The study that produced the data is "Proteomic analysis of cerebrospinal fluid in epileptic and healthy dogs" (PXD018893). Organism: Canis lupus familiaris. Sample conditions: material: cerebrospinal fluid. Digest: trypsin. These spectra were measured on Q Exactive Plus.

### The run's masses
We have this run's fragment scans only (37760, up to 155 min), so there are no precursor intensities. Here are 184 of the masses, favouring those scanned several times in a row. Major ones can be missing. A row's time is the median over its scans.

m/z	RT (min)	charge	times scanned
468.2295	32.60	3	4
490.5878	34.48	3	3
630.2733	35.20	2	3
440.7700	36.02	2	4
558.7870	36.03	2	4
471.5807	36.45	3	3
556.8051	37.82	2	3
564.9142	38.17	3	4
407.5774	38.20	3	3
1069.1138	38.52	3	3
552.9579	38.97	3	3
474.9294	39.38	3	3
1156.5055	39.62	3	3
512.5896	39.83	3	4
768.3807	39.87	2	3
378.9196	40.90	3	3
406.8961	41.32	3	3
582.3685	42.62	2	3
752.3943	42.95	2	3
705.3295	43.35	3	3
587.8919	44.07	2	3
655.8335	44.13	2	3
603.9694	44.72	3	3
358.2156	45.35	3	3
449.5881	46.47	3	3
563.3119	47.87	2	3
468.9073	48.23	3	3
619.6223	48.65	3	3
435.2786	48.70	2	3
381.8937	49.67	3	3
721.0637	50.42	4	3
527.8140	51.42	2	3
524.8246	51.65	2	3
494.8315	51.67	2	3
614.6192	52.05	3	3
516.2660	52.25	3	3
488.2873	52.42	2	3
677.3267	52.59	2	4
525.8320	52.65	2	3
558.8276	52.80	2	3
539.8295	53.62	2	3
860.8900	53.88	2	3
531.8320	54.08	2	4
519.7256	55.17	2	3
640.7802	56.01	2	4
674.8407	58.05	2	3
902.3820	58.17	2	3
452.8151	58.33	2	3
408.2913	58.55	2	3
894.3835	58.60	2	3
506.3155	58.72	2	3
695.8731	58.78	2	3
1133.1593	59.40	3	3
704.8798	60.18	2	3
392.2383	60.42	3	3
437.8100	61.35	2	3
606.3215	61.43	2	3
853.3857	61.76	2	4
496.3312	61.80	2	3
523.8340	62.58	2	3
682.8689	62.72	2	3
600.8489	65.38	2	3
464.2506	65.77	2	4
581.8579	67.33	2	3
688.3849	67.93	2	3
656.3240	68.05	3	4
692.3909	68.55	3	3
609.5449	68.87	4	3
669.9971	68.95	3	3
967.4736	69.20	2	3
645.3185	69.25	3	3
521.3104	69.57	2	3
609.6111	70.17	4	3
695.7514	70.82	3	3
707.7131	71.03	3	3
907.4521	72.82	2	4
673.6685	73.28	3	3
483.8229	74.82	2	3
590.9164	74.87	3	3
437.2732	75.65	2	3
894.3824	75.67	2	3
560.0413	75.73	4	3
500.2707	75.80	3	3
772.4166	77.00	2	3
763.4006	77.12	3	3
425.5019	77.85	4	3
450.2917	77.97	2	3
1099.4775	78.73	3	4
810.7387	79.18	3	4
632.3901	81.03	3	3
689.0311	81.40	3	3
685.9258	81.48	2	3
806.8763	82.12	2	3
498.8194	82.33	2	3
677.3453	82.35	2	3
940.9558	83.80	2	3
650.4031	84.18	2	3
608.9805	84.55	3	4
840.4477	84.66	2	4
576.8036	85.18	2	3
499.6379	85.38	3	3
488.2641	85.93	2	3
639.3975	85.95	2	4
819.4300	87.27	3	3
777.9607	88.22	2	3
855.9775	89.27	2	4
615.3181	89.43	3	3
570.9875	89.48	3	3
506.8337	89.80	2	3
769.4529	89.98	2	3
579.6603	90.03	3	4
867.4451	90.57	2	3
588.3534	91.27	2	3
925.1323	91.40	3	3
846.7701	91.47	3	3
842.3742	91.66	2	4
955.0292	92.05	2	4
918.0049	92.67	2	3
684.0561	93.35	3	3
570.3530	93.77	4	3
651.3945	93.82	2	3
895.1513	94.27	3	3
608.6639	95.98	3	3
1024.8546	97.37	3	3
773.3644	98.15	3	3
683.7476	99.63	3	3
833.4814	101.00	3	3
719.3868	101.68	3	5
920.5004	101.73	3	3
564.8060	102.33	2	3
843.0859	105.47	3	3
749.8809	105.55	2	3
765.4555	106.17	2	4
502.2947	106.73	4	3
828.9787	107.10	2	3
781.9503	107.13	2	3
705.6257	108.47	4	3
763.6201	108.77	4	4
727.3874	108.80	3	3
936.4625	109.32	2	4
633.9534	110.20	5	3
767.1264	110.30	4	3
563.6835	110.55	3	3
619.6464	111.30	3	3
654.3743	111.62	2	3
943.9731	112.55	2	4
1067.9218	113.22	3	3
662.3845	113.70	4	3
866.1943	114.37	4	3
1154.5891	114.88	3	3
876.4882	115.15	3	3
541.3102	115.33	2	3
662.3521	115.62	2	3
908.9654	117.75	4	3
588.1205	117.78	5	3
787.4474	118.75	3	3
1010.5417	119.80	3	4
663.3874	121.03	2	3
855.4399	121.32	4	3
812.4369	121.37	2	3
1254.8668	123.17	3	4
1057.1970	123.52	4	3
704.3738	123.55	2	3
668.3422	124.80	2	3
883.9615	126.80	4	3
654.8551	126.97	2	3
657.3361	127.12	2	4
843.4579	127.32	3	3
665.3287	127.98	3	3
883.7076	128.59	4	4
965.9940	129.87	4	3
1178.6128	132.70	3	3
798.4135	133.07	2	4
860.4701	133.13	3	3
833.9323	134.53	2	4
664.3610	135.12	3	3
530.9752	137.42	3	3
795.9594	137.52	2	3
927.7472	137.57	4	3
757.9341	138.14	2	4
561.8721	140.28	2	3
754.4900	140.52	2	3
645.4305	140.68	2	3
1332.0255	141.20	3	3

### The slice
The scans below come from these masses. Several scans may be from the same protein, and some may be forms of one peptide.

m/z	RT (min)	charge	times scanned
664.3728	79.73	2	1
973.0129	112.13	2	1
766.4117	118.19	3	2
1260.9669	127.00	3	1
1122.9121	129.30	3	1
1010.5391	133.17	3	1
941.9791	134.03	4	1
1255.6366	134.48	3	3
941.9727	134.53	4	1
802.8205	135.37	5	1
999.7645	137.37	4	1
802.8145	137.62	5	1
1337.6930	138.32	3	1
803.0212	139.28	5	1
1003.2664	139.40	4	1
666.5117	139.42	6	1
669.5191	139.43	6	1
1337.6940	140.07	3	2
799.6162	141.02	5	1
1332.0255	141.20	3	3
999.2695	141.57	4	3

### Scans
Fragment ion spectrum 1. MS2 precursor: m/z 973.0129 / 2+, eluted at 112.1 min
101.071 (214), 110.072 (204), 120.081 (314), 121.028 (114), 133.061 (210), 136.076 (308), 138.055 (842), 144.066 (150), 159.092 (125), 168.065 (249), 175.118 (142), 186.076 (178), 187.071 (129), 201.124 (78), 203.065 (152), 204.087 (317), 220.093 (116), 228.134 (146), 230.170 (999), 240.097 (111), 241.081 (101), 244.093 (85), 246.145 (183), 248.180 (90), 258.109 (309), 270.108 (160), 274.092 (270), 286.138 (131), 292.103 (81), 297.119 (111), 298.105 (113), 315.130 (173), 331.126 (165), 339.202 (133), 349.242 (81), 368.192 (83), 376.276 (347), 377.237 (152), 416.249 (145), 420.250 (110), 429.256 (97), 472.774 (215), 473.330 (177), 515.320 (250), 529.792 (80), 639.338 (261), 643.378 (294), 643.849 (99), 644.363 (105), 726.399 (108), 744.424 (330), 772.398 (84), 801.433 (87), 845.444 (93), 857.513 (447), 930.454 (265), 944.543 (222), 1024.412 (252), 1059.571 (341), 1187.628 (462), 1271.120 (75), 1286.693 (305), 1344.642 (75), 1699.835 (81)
Leading candidate: (tmt)-WVQTLSDQVQEGVLN (0.99)
Marked peaks:
101.071,Q immonium
133.061,y1
159.092,W immonium
228.134,y2-H2O
230.170,intact tag
246.145,y2
286.138,int EGV
297.119,int QEG-H2O
315.130,int QEG
331.126,int SDQ
416.249,b1
515.320,b2
643.378,b3
744.424,b4
857.513,b5
944.543,b6
1059.571,b7
1187.628,b8
1286.693,b9

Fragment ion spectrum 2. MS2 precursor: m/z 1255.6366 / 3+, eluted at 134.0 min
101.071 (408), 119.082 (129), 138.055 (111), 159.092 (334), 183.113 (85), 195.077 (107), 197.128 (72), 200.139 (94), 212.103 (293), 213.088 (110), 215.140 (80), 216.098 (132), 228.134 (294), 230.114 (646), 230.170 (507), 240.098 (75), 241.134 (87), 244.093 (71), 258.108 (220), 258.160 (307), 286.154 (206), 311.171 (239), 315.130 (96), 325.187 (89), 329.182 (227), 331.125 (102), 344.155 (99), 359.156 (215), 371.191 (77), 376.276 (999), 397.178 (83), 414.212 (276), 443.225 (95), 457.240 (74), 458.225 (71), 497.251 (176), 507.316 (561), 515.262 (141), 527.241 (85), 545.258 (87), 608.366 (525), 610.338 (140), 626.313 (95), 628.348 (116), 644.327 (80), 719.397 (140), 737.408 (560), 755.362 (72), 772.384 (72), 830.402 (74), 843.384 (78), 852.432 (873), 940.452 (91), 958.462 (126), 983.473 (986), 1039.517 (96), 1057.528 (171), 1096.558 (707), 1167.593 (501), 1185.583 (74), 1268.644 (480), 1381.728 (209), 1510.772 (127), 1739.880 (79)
Leading candidate: WVQTLSDQVQEGVLNTQVTQELTALMDETMK(tmt) (0.99)
Marked peaks:
101.071,Q immonium
159.092,W immonium
197.128,int TL-H2O
200.139,int VQ-CO
212.103,int QT-H2O
215.140,int TL
216.098,int NT
228.134,int VQ
230.114,int QT
230.170,intact tag
240.098,int QE-H2O
244.093,int DQ
258.108,int QE
258.160,a2
286.154,b2
311.171,int VQT-H2O
315.130,int QEG
329.182,int VQT
331.125,int SDQ
344.155,int NTQ
359.156,int TQE
371.191,int QEL
376.276,y1
414.212,b3
443.225,int NTQV
457.240,int LNTQ
458.225,int VTQE
497.251,b4-H2O
507.316,y2
515.262,b4
608.366,y3
610.338,b5-H2O
626.313,y9-NH3++
628.348,b5
719.397,y4-H2O
737.408,y4
830.402,b7
852.432,y5
940.452,b8-H2O
958.462,b8
983.473,y6
1039.517,b9-H2O
1057.528,b9
1096.558,y7
1167.593,y8
1185.583,b10
1268.644,y9
1381.728,y10
1510.772,y11
1739.880,y13

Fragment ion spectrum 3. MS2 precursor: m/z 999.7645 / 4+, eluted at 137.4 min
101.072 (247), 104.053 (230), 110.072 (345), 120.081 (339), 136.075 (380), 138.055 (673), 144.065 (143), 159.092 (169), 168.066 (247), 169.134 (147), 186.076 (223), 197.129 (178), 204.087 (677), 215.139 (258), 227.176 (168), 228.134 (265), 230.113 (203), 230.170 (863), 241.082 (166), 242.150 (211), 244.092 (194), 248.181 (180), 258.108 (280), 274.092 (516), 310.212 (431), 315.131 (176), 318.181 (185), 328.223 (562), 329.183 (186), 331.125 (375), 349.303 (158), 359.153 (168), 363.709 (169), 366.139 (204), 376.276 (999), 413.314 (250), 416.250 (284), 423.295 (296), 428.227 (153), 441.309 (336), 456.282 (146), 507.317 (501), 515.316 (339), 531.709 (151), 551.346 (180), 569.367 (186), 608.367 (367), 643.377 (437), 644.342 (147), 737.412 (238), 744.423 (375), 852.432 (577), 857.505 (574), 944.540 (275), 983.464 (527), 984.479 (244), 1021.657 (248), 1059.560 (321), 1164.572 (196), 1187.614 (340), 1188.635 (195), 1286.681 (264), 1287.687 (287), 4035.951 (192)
Leading candidate: (tmt)-WVQTLSDQVQEGVLNTQ(deam)VTQELTALMDETMK(tmt) selected as M+1 (0.35); (tmt)-WVQTLSDQVQ(deam)EGVLNTQVTQELTALMDETMK(tmt) selected as M+1 (0.30); (tmt)-WVQTLSDQVQEGVLN(deam)TQVTQ(deam)ELTALMDETMK(tmt) (0.05); (tmt)-WVQTLSDQVQEGVLN(deam)TQ(deam)VTQELTALMDETMK(tmt) (0.05)
Marked peaks (best match):
101.072,Q immonium
104.053,M immonium
159.092,W immonium
230.170,intact tag
315.131,int QEG
329.183,int VQT
331.125,int SDQ
359.153,int TQE
376.276,y1
416.250,b1
507.317,y2
515.316,b2
608.367,y3
643.377,b3
737.412,y4
744.423,b4
852.432,y5
857.505,b5
944.540,b6
983.464,y6
984.479,y15++
1059.560,b7
1187.614,b8
1286.681,b9
1287.687,b9 isotope

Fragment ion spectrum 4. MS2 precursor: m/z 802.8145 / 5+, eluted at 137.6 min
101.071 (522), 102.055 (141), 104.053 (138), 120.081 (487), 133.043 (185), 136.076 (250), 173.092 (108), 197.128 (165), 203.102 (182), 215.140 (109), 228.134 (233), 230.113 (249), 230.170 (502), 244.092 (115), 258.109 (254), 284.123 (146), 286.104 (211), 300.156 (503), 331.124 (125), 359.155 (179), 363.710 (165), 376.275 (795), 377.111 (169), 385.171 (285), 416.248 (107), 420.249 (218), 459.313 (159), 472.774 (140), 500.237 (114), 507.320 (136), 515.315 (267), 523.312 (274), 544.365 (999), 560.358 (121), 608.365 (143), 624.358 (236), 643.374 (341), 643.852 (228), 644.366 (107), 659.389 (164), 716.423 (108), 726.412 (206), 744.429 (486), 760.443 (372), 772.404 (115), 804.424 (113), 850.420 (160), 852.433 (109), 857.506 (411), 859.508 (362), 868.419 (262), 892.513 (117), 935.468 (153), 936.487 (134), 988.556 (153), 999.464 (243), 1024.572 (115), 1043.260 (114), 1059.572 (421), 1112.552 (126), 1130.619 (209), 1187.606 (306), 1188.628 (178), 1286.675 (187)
Against scan 1, the neutral mass is about 2065.02 Da heavier. Recurring here: that scan's b1, b2, b3, b4, b5 and b7.
Leading candidate: (tmt)-WVQTLSDQVQEGVLNTQVTQELTALMDETM(ox)K(tmt) (0.50); (tmt)-WVQTLSDQVQEGVLNTQVTQELTALM(ox)DETMK(tmt) (0.40)
The fragments leave the site open.
Marked peaks (best match):
101.071,Q immonium
102.055,E immonium
104.053,M immonium
230.170,intact tag
331.124,int SDQ
359.155,int TQE
376.275,y1
416.248,b1
459.313,y2-CH4SO
500.237,y6++
515.315,b2
523.312,y2
560.358,y3-CH4SO
624.358,y3
643.374,b3
716.423,a4
726.412,b4-H2O
744.429,b4
804.424,y5-CH4SO
850.420,y5-H2O
857.506,b5
868.419,y5
935.468,y6-CH4SO
999.464,y6
1059.572,b7
1112.552,y7

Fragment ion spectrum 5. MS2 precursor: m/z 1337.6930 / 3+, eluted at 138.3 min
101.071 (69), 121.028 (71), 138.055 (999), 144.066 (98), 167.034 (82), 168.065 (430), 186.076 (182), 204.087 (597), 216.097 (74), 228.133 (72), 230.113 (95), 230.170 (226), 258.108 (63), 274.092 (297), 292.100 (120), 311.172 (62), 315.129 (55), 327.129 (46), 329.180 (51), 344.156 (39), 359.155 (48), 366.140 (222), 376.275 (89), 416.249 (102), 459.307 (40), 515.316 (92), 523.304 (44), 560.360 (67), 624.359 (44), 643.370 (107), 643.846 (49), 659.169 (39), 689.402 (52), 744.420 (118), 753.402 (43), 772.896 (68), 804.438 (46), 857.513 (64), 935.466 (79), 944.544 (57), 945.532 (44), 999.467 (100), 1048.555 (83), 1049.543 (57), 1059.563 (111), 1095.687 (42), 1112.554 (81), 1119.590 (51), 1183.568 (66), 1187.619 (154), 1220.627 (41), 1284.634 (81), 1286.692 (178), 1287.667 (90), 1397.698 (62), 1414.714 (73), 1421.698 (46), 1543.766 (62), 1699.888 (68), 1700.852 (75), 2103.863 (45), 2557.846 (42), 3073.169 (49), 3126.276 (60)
Leading candidate: (tmt)-WVQTLSDQVQEGVLNTQVTQELTALMDETM(ox)K(tmt) selected as M+1 (0.90)
Marked peaks:
101.071,Q immonium
230.170,intact tag
311.172,int VQT-H2O
315.129,int QEG
329.180,int VQT
344.156,int NTQ
359.155,int TQE
376.275,y1
416.249,b1
515.316,b2
523.304,y2
560.360,y3-CH4SO
624.359,y3
643.370,b3
689.402,y4-CH4SO
744.420,b4
753.402,y4
857.513,b5
935.466,y6-CH4SO
944.544,b6
999.467,y6
1048.555,y7-CH4SO
1059.563,b7
1112.554,y7
1119.590,y8-CH4SO
1183.568,y8
1187.619,b8
1284.634,y9
1286.692,b9
1397.698,y10
1543.766,b11
1699.888,b13

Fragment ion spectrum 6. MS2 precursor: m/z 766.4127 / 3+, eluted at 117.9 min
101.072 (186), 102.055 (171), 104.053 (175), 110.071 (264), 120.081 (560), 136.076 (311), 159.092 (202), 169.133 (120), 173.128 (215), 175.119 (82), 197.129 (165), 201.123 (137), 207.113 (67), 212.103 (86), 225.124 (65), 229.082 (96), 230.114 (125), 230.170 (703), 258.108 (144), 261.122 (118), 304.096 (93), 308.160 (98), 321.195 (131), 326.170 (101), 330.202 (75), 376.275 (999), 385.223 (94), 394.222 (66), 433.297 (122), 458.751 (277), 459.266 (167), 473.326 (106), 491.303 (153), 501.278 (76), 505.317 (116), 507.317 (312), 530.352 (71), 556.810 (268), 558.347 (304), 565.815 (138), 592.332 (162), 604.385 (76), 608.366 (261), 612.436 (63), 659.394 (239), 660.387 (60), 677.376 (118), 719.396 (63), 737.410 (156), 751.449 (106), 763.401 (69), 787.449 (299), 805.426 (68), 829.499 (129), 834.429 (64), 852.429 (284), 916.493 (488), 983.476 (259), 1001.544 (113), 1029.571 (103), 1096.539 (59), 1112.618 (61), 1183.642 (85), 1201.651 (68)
Compared with scan 2, the neutral mass is about 1467.67 Da lighter. The peaks in common include that scan's y1, y2, y3, y4, y5, y6 and y7.
Leading candidate: (tmt)-TQVTQELTALMDETMK(tmt) (0.99)
Marked peaks:
101.072,Q immonium
102.055,E immonium
104.053,M immonium
230.170,intact tag
376.275,y1
507.317,y2
530.352,a3
558.347,b3
608.366,y3
659.394,b4
719.396,y4-H2O
737.410,y4
787.449,b5
834.429,y5-H2O
852.429,y5
916.493,b6
983.476,y6
1029.571,b7
1096.539,y7
1112.618,b8-H2O
1183.642,b9-H2O
1201.651,b9

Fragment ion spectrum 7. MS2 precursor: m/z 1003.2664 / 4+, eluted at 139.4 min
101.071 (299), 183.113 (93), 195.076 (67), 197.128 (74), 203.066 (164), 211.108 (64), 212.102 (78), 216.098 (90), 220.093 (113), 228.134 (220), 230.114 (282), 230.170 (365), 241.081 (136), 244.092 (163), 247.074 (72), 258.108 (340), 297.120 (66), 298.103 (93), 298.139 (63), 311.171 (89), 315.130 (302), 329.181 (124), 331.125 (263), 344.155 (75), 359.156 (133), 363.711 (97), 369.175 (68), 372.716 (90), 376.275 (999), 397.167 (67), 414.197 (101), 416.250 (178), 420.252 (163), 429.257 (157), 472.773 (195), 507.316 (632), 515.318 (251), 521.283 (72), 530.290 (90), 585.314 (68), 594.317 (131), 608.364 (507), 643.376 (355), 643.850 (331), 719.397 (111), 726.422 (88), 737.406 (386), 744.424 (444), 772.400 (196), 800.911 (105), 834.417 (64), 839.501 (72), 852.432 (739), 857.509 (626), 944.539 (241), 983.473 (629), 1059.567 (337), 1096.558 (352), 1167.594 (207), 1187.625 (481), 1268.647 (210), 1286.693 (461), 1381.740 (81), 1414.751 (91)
Relative to scan 2, the neutral mass is about 245.15 Da heavier. Recurring here: that scan's y1, y2, y3, y4 and y5.
Leading candidate: (tmt)-WVQTLSDQVQEGVLNTQVTQELTALM(ox)DETMK(tmt) (0.99)
Marked peaks:
101.071,Q immonium
203.066,int SD
212.102,int QT-H2O
216.098,int NT
228.134,int VQ
230.114,int QT
230.170,intact tag
244.092,int DQ
258.108,int QE
297.120,int QEG-H2O
311.171,int VQT-H2O
315.130,int QEG
329.181,int VQT
331.125,int SDQ
344.155,int NTQ
359.156,int TQE
376.275,y1
414.197,int VQEG
416.250,b1
507.316,y2
515.318,b2
608.364,y3
643.376,b3
719.397,y4-H2O
737.406,y4
744.424,b4
834.417,y5-H2O
839.501,b5-H2O
852.432,y5
857.509,b5
944.539,b6
1059.567,b7
1187.625,b8
1286.693,b9
1414.751,b10

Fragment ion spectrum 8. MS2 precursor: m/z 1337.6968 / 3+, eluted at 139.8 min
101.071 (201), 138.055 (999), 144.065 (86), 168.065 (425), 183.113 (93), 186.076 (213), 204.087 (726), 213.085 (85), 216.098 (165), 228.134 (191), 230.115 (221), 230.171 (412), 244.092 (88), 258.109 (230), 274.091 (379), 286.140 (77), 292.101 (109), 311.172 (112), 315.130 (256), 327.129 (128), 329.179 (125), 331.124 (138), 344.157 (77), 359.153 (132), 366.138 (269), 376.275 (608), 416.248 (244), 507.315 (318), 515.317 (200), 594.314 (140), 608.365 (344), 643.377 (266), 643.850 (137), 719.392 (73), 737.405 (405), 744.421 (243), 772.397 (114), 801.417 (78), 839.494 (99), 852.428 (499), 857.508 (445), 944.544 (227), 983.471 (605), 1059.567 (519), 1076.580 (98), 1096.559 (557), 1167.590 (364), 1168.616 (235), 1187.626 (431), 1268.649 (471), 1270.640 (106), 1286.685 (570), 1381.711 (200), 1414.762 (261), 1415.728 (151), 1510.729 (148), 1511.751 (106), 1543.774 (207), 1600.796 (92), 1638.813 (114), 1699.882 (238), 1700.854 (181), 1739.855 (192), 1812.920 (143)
Leading candidate: (tmt)-WVQTLSDQVQEGVLNTQVTQELTALM(ox)DETMK(tmt) selected as M+1 (0.85)
Marked peaks:
101.071,Q immonium
216.098,int NT
228.134,int VQ
230.115,int QT
230.171,intact tag
244.092,int DQ
258.109,int QE
286.140,int EGV
311.172,int VQT-H2O
315.130,int QEG
329.179,int VQT
331.124,int SDQ
344.157,int NTQ
359.153,int TQE
376.275,y1
416.248,b1
507.315,y2
515.317,b2
608.365,y3
643.377,b3
719.392,y4-H2O
737.405,y4
744.421,b4
839.494,b5-H2O
852.428,y5
857.508,b5
944.544,b6
1059.567,b7
1187.626,b8
1286.685,b9
1414.762,b10
1543.774,b11
1600.796,b12
1699.882,b13
1739.855,y29-NH3++

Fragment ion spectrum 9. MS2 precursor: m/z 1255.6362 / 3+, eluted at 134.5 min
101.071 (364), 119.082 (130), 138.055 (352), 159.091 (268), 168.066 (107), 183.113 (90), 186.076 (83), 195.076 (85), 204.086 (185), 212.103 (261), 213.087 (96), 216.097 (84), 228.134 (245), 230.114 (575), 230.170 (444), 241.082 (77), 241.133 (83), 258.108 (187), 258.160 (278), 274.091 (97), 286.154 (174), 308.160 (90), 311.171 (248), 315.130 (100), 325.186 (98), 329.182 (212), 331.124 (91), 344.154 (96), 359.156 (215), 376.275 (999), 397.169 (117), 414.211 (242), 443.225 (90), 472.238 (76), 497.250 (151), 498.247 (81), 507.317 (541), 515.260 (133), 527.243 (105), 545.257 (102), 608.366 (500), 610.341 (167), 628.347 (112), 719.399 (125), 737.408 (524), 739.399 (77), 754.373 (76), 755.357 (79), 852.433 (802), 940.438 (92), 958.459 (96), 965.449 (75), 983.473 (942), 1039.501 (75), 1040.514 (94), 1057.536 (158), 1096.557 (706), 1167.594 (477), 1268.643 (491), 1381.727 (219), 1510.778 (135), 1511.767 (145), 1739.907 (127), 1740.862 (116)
Same precursor as scan 2. Shared peaks include scan 2's y4, y5, y6, y7, y8, y9, y10 and y11.
Leading candidate: WVQTLSDQVQEGVLNTQVTQELTALMDETMK(tmt) (0.99)
Marked peaks:
101.071,Q immonium
159.091,W immonium
212.103,int QT-H2O
216.097,int NT
228.134,int VQ
230.114,int QT
230.170,intact tag
258.108,int QE
258.160,a2
286.154,b2
311.171,int VQT-H2O
315.130,int QEG
329.182,int VQT
331.124,int SDQ
344.154,int NTQ
359.156,int TQE
376.275,y1
414.211,b3
443.225,int NTQV
472.238,int TQEL
497.250,b4-H2O
507.317,y2
515.260,b4
608.366,y3
610.341,b5-H2O
628.347,b5
719.399,y4-H2O
737.408,y4
852.433,y5
958.459,b8
983.473,y6
1040.514,b9-NH3
1057.536,b9
1096.557,y7
1167.594,y8
1268.643,y9
1381.727,y10
1510.778,y11

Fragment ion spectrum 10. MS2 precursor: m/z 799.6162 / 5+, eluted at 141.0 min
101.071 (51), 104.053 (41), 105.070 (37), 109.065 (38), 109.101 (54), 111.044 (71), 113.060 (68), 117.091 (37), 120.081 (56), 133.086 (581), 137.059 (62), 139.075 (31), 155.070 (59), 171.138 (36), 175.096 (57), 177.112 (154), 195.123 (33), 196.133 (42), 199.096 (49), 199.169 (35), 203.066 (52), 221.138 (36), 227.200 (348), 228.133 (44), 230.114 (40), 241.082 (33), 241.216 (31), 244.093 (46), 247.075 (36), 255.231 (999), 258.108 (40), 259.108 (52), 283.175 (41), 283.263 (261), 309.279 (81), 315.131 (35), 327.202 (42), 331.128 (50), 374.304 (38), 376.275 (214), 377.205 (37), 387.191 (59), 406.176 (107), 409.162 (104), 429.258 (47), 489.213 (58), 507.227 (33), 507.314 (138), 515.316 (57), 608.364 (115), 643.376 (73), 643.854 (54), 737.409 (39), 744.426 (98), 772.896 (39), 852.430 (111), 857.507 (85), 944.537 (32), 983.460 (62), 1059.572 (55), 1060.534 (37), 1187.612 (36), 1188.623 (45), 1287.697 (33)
Against scan 2, the neutral mass is about 229.16 Da heavier. Shared peaks include that scan's y1, y2, y3, y4, y5 and y6. Shifted by that mass: scan 2's b2 to 515.316, b3 to 643.376, b4 to 744.426, b5 to 857.507, b7 to 1059.572.
Leading candidate: (tmt)-WVQTLSDQVQEGVLNTQVTQELTALMDETMK(tmt) (0.90)
Marked peaks:
101.071,Q immonium
104.053,M immonium
315.131,int QEG
327.202,int VLN
376.275,y1
507.314,y2
515.316,b2
608.364,y3
643.376,b3
737.409,y4
744.426,b4
852.430,y5
857.507,b5
944.537,b6
983.460,y6
1059.572,b7
1187.612,b8
1188.623,y19-H2O++

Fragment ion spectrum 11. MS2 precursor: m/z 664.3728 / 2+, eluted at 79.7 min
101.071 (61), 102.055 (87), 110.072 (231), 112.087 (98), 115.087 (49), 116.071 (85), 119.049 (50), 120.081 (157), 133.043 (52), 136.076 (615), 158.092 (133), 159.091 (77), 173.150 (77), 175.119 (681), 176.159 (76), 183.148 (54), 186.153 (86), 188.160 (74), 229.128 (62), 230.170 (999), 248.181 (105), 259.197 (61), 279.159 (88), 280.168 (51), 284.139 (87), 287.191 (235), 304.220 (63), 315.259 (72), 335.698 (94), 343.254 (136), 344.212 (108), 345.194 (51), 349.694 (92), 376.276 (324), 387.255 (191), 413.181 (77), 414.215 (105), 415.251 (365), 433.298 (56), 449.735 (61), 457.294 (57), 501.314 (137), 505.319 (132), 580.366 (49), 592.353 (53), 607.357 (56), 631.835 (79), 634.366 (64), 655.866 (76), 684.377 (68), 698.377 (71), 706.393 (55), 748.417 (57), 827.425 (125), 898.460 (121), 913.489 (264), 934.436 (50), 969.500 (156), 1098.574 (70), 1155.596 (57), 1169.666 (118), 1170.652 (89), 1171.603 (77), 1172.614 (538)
Leading candidate: (tmt)-GQPWEAALAR (0.99)
Marked peaks:
101.071,Q immonium
102.055,E immonium
112.087,R-NH3 immonium
158.092,y1-NH3
159.091,W immonium
175.119,y1
229.128,y2-NH3
230.170,intact tag
259.197,a1
287.191,b1
387.255,a2
413.181,int PWE
415.251,b2
501.314,y5
698.377,b4
827.425,b5
898.460,b6
913.489,y8
969.500,b7

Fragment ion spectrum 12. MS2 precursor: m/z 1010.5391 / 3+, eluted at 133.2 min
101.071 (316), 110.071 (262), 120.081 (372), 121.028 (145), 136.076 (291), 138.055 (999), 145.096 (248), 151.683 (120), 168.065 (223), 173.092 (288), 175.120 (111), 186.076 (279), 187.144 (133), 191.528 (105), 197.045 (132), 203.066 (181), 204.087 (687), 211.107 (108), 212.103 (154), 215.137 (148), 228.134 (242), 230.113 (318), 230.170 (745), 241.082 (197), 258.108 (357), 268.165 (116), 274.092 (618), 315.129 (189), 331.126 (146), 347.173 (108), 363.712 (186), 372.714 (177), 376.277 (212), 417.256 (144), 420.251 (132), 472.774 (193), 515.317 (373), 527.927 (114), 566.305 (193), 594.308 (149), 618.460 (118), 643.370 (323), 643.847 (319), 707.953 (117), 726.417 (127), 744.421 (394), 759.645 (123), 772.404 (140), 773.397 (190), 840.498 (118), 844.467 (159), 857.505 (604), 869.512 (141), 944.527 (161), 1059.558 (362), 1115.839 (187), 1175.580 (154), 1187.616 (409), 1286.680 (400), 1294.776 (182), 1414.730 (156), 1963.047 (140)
Compared with scan 10, the neutral mass is about 964.45 Da lighter. Shared peaks include that scan's b2, b3, b4, b5, b6, b7 and b8.
Leading candidate: (tmt)-WVQTLSDQVQEGVLNTQVTQELTAL (0.90)
Marked peaks:
101.071,Q immonium
230.170,intact tag
315.129,int QEG
515.317,b2
643.370,b3
726.417,b4-H2O
744.421,b4
857.505,b5
944.527,b6
1059.558,b7
1187.616,b8
1286.680,b9
1414.730,b10

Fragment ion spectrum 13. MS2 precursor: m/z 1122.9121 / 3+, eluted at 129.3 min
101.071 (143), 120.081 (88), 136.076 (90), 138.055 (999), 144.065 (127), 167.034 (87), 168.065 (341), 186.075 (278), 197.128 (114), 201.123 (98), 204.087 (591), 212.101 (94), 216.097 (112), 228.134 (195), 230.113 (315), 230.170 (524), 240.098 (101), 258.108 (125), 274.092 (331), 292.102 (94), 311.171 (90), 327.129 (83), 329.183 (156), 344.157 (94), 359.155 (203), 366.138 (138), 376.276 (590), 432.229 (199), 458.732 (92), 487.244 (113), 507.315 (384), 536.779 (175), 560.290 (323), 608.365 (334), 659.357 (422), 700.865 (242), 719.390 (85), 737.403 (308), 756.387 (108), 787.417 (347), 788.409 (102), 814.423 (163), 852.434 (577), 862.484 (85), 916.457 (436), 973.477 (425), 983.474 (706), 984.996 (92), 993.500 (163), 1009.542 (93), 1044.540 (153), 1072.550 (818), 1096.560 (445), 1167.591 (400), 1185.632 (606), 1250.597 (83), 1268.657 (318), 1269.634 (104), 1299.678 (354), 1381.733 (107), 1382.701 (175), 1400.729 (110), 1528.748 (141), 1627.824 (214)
Compared with scan 9, the neutral mass is about 398.17 Da lighter. The peaks in common include scan 9's y3, y4, y5, y6, y7, y8, y9 and y10. Moved by the same mass: that scan's b8 to 560.290 (b3 here), b9 to 659.357 (b4 here).
Leading candidate: (tmt)-SDQVQEGVLNTQVTQELTALMDETMK(tmt) (0.99)
Marked peaks:
101.071,Q immonium
201.123,int VT
216.097,int NT
228.134,int QV
230.113,int TQ
230.170,intact tag
240.098,int QE-H2O
258.108,int QE
311.171,int LNT-H2O
329.183,int LNT
344.157,int NTQ
359.155,int TQE
376.276,y1
432.229,b2
507.315,y2
560.290,b3
608.365,y3
659.357,b4
719.390,y4-H2O
737.403,y4
787.417,b5
852.434,y5
916.457,b6
973.477,b7
983.474,y6
1072.550,b8
1096.560,y7
1167.591,y8
1185.632,b9
1268.657,y9
1299.678,b10
1381.733,y10
1382.701,b11-H2O
1400.729,b11

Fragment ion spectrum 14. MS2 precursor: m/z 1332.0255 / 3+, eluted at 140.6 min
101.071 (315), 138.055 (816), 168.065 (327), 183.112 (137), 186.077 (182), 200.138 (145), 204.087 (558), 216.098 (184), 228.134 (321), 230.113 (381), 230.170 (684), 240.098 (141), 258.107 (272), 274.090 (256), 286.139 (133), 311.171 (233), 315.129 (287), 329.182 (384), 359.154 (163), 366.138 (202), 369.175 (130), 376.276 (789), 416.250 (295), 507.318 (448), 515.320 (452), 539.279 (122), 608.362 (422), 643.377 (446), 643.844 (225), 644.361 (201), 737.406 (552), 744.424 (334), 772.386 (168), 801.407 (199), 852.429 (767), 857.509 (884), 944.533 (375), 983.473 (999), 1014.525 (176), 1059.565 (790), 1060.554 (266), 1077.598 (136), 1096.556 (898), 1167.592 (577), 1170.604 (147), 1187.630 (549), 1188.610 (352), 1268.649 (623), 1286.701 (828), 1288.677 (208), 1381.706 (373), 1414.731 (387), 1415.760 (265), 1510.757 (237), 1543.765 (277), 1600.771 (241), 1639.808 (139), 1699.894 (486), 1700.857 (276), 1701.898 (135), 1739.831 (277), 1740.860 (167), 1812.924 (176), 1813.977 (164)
Same neutral mass as scan 10, in a different charge state and at about the same time. Shared peaks include scan 10's b7, b8, y1, y2, y3, y4, y5 and y6.
Leading candidate: (tmt)-WVQTLSDQVQEGVLNTQVTQELTALMDETMK(tmt) (0.99)
Marked peaks:
101.071,Q immonium
200.138,int VQ-CO
216.098,int NT
228.134,int VQ
230.113,int QT
230.170,intact tag
240.098,int QE-H2O
258.107,int QE
286.139,int EGV
311.171,int VQT-H2O
315.129,int QEG
329.182,int VQT
359.154,int TQE
376.276,y1
416.250,b1
507.318,y2
515.320,b2
608.362,y3
643.377,b3
737.406,y4
744.424,b4
852.429,y5
857.509,b5
944.533,b6
983.473,y6
1059.565,b7
1096.556,y7
1167.592,y8
1170.604,b8-NH3
1187.630,b8
1188.610,y19-H2O++
1268.649,y9
1286.701,b9
1381.706,y10
1414.731,b10
1510.757,y11
1543.765,b11
1699.894,b13

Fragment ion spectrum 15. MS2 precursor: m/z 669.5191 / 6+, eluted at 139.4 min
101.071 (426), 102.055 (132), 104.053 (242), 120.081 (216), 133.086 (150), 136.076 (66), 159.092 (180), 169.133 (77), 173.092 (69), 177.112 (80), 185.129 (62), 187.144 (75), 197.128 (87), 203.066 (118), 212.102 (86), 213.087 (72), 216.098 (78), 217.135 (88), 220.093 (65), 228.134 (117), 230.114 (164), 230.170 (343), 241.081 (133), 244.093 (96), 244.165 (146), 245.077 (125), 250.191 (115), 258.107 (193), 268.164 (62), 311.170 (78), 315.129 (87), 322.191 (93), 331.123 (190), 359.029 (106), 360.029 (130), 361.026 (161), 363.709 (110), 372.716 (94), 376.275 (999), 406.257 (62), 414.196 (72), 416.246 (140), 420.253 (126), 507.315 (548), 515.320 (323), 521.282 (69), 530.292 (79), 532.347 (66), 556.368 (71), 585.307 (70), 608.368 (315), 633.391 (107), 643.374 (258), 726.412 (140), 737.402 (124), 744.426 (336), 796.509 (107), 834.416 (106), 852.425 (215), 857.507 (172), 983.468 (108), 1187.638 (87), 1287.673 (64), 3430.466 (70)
Leading candidate: (tmt)-WVQTLSDQVQEGVLNTQVTQELTALM(ox)DETMK(tmt) selected as M+2 (0.80)
Marked peaks:
101.071,Q immonium
102.055,E immonium
104.053,M immonium
159.092,W immonium
173.092,int TA
185.129,int AL
203.066,int SD
212.102,int QT-H2O
216.098,int NT
228.134,int VQ
230.114,int QT
230.170,intact tag
244.093,int DQ
245.077,int DE
258.107,int QE
315.129,int QEG
331.123,int SDQ
376.275,y1
414.196,int VQEG
416.246,b1
507.315,y2
515.320,b2
608.368,y3
643.374,b3
726.412,b4-H2O
737.402,y4
744.426,b4
834.416,y5-H2O
852.425,y5
857.507,b5
1187.638,b8

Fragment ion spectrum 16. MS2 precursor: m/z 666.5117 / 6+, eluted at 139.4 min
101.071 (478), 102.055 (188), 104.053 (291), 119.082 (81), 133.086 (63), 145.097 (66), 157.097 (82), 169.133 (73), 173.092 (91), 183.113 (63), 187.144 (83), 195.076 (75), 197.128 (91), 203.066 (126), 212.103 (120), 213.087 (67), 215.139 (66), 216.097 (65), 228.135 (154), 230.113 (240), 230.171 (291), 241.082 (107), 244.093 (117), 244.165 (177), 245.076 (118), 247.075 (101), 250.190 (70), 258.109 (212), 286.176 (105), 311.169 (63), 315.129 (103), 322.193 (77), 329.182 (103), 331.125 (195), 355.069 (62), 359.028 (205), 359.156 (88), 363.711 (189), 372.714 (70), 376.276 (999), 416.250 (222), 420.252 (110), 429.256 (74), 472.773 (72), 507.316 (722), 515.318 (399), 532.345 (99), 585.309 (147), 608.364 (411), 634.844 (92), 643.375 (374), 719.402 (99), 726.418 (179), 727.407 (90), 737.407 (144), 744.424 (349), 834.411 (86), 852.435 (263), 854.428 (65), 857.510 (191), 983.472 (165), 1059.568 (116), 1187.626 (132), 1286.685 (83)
Same neutral mass as scan 10, at another charge, but 2 min earlier. Recurring here: that scan's b7, b8, y1, y2, y3, y4, y5 and y6.
Leading candidate: (tmt)-WVQTLSDQVQEGVLNTQVTQELTALMDETMK(tmt) (0.90)
Marked peaks:
101.071,Q immonium
102.055,E immonium
104.053,M immonium
145.097,int TA-CO
157.097,int GV
173.092,int TA
187.144,int TL-CO
197.128,int TL-H2O
203.066,int SD
212.103,int QT-H2O
215.139,int TL
216.097,int NT
228.135,int VQ
230.113,int QT
230.171,intact tag
244.093,int DQ
245.076,int DE
247.075,int MD
258.109,int QE
286.176,int LTA
311.169,int VQT-H2O
315.129,int QEG
329.182,int VQT
331.125,int SDQ
359.156,int TQE
376.276,y1
416.250,b1
507.316,y2
515.318,b2
608.364,y3
643.375,b3
719.402,y4-H2O
726.418,b4-H2O
737.407,y4
744.424,b4
852.435,y5
857.510,b5
983.472,y6
1059.568,b7
1187.626,b8
1286.685,b9

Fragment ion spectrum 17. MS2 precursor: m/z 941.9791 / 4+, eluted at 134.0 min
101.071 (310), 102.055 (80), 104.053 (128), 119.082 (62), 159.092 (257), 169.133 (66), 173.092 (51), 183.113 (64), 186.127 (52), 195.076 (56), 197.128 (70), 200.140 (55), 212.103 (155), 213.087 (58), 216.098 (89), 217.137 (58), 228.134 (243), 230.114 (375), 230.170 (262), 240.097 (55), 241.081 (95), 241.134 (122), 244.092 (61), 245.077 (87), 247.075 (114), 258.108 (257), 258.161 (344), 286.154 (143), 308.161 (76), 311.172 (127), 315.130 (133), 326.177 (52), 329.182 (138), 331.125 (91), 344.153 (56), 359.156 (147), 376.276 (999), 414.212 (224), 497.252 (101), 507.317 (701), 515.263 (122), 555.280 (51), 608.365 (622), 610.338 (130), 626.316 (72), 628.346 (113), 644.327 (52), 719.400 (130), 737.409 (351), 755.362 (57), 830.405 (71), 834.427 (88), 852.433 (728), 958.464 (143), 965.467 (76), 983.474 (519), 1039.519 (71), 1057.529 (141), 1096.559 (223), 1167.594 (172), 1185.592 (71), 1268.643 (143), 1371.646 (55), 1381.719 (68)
The same neutral mass as scan 9, in a different charge state and at about the same time. Shared peaks include that scan's y3, y4, y5, y6, y7, y8, y9 and y10.
Leading candidate: WVQTLSDQVQEGVLNTQVTQELTALMDETMK(tmt) (0.99)
Marked peaks:
101.071,Q immonium
102.055,E immonium
104.053,M immonium
159.092,W immonium
173.092,int TA
200.140,int VQ-CO
212.103,int QT-H2O
216.098,int NT
228.134,int VQ
230.114,int QT
230.170,intact tag
240.097,int QE-H2O
244.092,int DQ
245.077,int DE
247.075,int MD
258.108,int QE
258.161,a2
286.154,b2
311.172,int VQT-H2O
315.130,int QEG
329.182,int VQT
331.125,int SDQ
359.156,int TQE
376.276,y1
414.212,b3
497.252,b4-H2O
507.317,y2
515.263,b4
608.365,y3
610.338,b5-H2O
626.316,y9-NH3++
628.346,b5
719.400,y4-H2O
737.409,y4
830.405,b7
834.427,y5-H2O
852.433,y5
958.464,b8
965.467,y6-H2O
983.474,y6
1039.519,b9-H2O
1057.529,b9
1096.559,y7
1167.594,y8
1185.592,b10
1268.643,y9
1371.646,b12
1381.719,y10

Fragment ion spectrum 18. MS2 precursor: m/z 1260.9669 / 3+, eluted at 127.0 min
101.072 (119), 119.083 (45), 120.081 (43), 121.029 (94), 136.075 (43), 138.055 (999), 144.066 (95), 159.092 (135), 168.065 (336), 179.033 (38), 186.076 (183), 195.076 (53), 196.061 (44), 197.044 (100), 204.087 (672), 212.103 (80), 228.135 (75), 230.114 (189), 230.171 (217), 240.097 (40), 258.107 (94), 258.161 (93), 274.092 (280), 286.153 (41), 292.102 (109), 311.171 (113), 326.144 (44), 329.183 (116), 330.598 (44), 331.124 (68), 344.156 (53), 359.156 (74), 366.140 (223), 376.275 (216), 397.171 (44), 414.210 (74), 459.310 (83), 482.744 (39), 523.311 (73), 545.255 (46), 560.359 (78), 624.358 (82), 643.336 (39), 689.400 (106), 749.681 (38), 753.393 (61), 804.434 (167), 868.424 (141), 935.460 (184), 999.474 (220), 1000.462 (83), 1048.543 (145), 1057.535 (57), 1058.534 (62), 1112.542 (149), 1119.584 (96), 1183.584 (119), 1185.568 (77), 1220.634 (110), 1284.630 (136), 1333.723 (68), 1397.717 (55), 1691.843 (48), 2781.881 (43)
Against scan 7, this peptide measures about 229.16 Da lighter. Recurring here: scan 7's y1. Shifted by that mass: that scan's b2 to 286.153, b3 to 414.210, b9 to 1057.535, b10 to 1185.568.
Leading candidate: WVQTLSDQVQEGVLNTQVTQELTALMDETM(ox)K(tmt) (0.90)
Marked peaks:
101.072,Q immonium
159.092,W immonium
230.171,intact tag
258.161,a2
286.153,b2
311.171,int VQT-H2O
326.144,int NTQ-H2O
329.183,int VQT
331.124,int SDQ
344.156,int NTQ
359.156,int TQE
376.275,y1
414.210,b3
459.310,y2-CH4SO
523.311,y2
560.359,y3-CH4SO
624.358,y3
689.400,y4-CH4SO
753.393,y4
868.424,y5
935.460,y6-CH4SO
999.474,y6
1048.543,y7-CH4SO
1057.535,b9
1058.534,b9 isotope
1112.542,y7
1119.584,y8-CH4SO
1183.584,y8
1185.568,b10
1220.634,y9-CH4SO
1284.630,y9
1333.723,y10-CH4SO
1397.717,y10

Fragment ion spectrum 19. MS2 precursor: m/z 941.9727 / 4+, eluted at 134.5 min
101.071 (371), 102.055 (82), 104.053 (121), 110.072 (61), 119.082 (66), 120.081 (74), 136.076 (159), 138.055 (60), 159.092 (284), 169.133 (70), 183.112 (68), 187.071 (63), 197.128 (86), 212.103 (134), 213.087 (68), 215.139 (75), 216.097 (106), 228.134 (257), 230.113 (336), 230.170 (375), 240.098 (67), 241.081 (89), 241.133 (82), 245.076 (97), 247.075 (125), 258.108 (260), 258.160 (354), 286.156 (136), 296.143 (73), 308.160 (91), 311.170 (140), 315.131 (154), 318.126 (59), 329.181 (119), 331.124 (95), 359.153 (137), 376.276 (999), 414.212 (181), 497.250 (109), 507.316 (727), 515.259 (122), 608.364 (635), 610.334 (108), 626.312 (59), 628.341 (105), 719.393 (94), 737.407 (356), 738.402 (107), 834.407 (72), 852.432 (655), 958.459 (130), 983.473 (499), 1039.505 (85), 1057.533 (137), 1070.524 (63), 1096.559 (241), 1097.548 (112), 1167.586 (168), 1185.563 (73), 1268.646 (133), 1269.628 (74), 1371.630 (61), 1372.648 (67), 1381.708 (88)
The same neutral mass as scan 9, in a different charge state and at about the same time. The peaks in common include scan 9's y3, y4, y5, y6, y7, y8, y9 and y10.
Leading candidate: WVQTLSDQVQEGVLNTQVTQELTALMDETMK(tmt) (0.90)
Marked peaks:
101.071,Q immonium
102.055,E immonium
104.053,M immonium
159.092,W immonium
187.071,int EG
197.128,int TL-H2O
212.103,int QT-H2O
215.139,int TL
216.097,int NT
228.134,int VQ
230.113,int QT
230.170,intact tag
240.098,int QE-H2O
245.076,int DE
247.075,int MD
258.108,int QE
258.160,a2
286.156,b2
311.170,int VQT-H2O
315.131,int QEG
329.181,int VQT
331.124,int SDQ
359.153,int TQE
376.276,y1
414.212,b3
497.250,b4-H2O
507.316,y2
515.259,b4
608.364,y3
610.334,b5-H2O
626.312,y9-NH3++
628.341,b5
719.393,y4-H2O
737.407,y4
834.407,y5-H2O
852.432,y5
958.459,b8
983.473,y6
1039.505,b9-H2O
1057.533,b9
1096.559,y7
1167.586,y8
1268.646,y9
1371.630,b12
1381.708,y10

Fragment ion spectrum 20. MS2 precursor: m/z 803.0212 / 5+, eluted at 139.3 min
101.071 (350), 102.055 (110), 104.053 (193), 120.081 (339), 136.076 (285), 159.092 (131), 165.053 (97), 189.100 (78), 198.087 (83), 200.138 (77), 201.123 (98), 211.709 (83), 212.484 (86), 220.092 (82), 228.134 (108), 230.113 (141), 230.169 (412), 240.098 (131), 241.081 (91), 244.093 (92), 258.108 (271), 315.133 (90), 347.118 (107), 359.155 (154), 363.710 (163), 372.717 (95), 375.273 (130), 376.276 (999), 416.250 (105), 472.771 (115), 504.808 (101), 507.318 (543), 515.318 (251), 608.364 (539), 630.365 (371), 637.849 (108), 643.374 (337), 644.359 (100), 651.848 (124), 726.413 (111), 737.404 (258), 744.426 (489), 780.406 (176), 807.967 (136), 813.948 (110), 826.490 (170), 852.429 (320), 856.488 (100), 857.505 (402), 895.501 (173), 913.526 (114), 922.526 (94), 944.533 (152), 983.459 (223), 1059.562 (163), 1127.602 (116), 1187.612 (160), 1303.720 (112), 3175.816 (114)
Leading candidate: (tmt)-WVQTLSDQVQEGVLNTQVTQELTALM(ox)DETMK(tmt) selected as M+1 (0.80)
Marked peaks:
101.071,Q immonium
102.055,E immonium
104.053,M immonium
159.092,W immonium
200.138,int VQ-CO
201.123,int LS
228.134,int VQ
230.113,int QT
230.169,intact tag
240.098,int QE-H2O
244.093,int DQ
258.108,int QE
359.155,int TQE
376.276,y1
416.250,b1
507.318,y2
515.318,b2
608.364,y3
643.374,b3
726.413,b4-H2O
737.404,y4
744.426,b4
852.429,y5
857.505,b5
944.533,b6
1059.562,b7
1187.612,b8

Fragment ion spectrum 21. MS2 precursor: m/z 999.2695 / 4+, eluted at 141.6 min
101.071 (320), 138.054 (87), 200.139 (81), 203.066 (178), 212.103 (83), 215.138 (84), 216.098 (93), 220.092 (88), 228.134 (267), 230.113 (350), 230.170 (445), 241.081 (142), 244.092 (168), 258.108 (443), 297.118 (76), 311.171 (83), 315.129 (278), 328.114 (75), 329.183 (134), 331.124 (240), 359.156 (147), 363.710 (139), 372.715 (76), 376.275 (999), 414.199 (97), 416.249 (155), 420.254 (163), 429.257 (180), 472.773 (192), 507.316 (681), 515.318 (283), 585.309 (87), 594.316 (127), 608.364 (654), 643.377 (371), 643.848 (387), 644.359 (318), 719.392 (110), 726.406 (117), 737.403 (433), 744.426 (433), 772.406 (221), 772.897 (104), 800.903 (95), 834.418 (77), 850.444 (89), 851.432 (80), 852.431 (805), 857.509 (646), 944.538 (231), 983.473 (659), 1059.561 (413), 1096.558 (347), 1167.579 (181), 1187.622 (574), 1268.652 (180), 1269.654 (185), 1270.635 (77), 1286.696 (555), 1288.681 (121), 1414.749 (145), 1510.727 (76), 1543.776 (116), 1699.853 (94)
Same neutral mass as scan 10, in a different charge state. Recurring here: that scan's b7, b8, y1, y2, y3, y4, y5 and y6.
Leading candidate: (tmt)-WVQTLSDQVQEGVLNTQVTQELTALMDETMK(tmt) (0.99)
Marked peaks:
101.071,Q immonium
200.139,int VQ-CO
203.066,int SD
212.103,int QT-H2O
215.138,int TL
216.098,int NT
228.134,int VQ
230.113,int QT
230.170,intact tag
244.092,int DQ
258.108,int QE
297.118,int QEG-H2O
311.171,int VQT-H2O
315.129,int QEG
329.183,int VQT
331.124,int SDQ
359.156,int TQE
376.275,y1
414.199,int VQEG
416.249,b1
507.316,y2
515.318,b2
608.364,y3
643.377,b3
719.392,y4-H2O
726.406,b4-H2O
737.403,y4
744.426,b4
834.418,y5-H2O
852.431,y5
857.509,b5
944.538,b6
983.473,y6
1059.561,b7
1096.558,y7
1167.579,y8
1187.622,b8
1268.652,y9
1269.654,b9-NH3
1286.696,b9
1414.749,b10
1543.776,b11

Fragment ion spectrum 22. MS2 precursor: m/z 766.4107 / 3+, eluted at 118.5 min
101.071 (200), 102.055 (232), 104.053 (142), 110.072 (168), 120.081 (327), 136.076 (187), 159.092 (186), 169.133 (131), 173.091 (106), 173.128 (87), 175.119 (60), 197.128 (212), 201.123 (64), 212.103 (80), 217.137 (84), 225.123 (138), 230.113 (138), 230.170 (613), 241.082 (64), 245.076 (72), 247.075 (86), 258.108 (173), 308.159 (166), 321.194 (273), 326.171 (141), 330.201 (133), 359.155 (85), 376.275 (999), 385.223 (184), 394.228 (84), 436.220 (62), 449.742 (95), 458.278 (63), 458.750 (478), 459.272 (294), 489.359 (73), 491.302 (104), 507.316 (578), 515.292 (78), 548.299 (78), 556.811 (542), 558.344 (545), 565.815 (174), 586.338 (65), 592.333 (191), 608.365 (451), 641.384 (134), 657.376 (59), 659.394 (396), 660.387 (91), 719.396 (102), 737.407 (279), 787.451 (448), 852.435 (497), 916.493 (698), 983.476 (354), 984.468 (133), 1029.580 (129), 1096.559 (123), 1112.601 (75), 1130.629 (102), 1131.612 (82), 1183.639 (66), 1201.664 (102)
The same precursor as scan 6. The peaks in common include scan 6's b9, y1, y2, y3, y4, y5, y6 and y7.
Leading candidate: (tmt)-TQVTQELTALMDETMK(tmt) (0.99)
Marked peaks:
101.071,Q immonium
102.055,E immonium
104.053,M immonium
173.091,int TA
173.128,int VT-CO
201.123,int VT
212.103,int TQ-H2O
230.113,int TQ
230.170,intact tag
245.076,int DE
247.075,int MD
258.108,int QE
359.155,int TQE
376.275,y1
459.272,b2
507.316,y2
558.344,b3
608.365,y3
641.384,b4-H2O
659.394,b4
719.396,y4-H2O
737.407,y4
787.451,b5
852.435,y5
916.493,b6
983.476,y6
1029.580,b7
1096.559,y7
1130.629,b8
1201.664,b9

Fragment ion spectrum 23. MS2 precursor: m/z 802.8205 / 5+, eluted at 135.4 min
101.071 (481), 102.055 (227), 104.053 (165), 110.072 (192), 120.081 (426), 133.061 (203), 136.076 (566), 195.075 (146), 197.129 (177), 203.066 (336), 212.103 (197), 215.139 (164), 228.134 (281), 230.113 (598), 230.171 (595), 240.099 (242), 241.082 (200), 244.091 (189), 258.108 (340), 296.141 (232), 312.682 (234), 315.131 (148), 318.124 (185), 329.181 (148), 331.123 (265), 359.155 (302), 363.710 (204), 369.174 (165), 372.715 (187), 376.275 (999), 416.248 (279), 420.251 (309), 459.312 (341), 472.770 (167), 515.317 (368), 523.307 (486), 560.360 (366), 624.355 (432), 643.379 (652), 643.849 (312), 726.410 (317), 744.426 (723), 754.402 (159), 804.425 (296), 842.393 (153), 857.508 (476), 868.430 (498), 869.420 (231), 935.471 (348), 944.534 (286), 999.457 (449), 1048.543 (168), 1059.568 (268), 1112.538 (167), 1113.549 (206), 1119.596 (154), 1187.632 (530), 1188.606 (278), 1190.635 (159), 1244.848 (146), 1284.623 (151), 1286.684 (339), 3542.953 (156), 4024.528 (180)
Same neutral mass as scan 7, at another charge, but 4 min earlier. A modification may sit on another residue here, which would move the fragments between the two sites. The peaks in common include that scan's b3, b4, b5, b6, b7, b8, b9 and y1.
Leading candidate: (tmt)-WVQTLSDQVQEGVLNTQVTQELTALMDETM(ox)K(tmt) (0.90)
Marked peaks:
101.071,Q immonium
102.055,E immonium
104.053,M immonium
197.129,int TL-H2O
203.066,int SD
212.103,int QT-H2O
215.139,int TL
228.134,int VQ
230.113,int QT
230.171,intact tag
240.099,int QE-H2O
244.091,int DQ
258.108,int QE
312.682,y3++
315.131,int QEG
329.181,int VQT
331.123,int SDQ
359.155,int TQE
376.275,y1
416.248,b1
459.312,y2-CH4SO
515.317,b2
523.307,y2
560.360,y3-CH4SO
624.355,y3
643.379,b3
726.410,b4-H2O
744.426,b4
804.425,y5-CH4SO
857.508,b5
868.430,y5
869.420,y13-H2O++
935.471,y6-CH4SO
944.534,b6
999.457,y6
1059.568,b7
1112.538,y7
1113.549,y7 isotope
1187.632,b8
1284.623,y9
1286.684,b9

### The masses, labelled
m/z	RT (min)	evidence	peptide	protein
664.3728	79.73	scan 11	(tmt)-GQPWEAALAR	APOE
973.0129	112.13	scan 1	(tmt)-WVQTLSDQVQEGVLN	APOE
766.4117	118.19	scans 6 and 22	(tmt)-TQVTQELTALMDETMK(tmt)	APOE
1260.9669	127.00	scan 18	WVQTLSDQVQEGVLNTQVTQELTALMDETM(ox)K(tmt)	APOE
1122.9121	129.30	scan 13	(tmt)-SDQVQEGVLNTQVTQELTALMDETMK(tmt)	APOE
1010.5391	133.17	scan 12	(tmt)-WVQTLSDQVQEGVLNTQVTQELTAL	APOE
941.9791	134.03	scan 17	WVQTLSDQVQEGVLNTQVTQELTALMDETMK(tmt)	APOE
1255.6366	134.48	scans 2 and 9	WVQTLSDQVQEGVLNTQVTQELTALMDETMK(tmt)	APOE
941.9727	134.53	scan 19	WVQTLSDQVQEGVLNTQVTQELTALMDETMK(tmt)	APOE
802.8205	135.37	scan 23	(tmt)-WVQTLSDQVQEGVLNTQVTQELTALMDETM(ox)K(tmt)	APOE
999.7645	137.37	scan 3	(tmt)-WVQTLSDQVQEGVLNTQ(deam)VTQELTALMDETMK(tmt) selected as M+1 (only a guess)	APOE, if the peptide is right
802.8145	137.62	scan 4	(tmt)-WVQTLSDQVQEGVLNTQVTQELTALMDETM(ox)K(tmt) (site uncertain)	APOE
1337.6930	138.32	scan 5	(tmt)-WVQTLSDQVQEGVLNTQVTQELTALMDETM(ox)K(tmt) selected as M+1	APOE
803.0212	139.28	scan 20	(tmt)-WVQTLSDQVQEGVLNTQVTQELTALM(ox)DETMK(tmt) selected as M+1 (uncertain)	APOE, if the peptide is right
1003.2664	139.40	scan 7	(tmt)-WVQTLSDQVQEGVLNTQVTQELTALM(ox)DETMK(tmt)	APOE
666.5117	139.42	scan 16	(tmt)-WVQTLSDQVQEGVLNTQVTQELTALMDETMK(tmt)	APOE
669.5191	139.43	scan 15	(tmt)-WVQTLSDQVQEGVLNTQVTQELTALM(ox)DETMK(tmt) selected as M+2 (uncertain)	APOE, if the peptide is right
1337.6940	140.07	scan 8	(tmt)-WVQTLSDQVQEGVLNTQVTQELTALM(ox)DETMK(tmt) selected as M+1	APOE
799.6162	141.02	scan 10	(tmt)-WVQTLSDQVQEGVLNTQVTQELTALMDETMK(tmt)	APOE
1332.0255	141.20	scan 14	(tmt)-WVQTLSDQVQEGVLNTQVTQELTALMDETMK(tmt)	APOE
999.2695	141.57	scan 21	(tmt)-WVQTLSDQVQEGVLNTQVTQELTALMDETMK(tmt)	APOE

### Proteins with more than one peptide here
- Scans 1, 2, 4, 5, 6, 7, 8, 9, 10, 11, 12, 13, 14, 16, 17, 18, 19, 21, 22 and 23: 6 peptides of Apolipoprotein E (APOE, P18649). These scans cover residues 47-56 and 63-93 of its 323 residues. Scans 3, 15 and 20 may belong here too.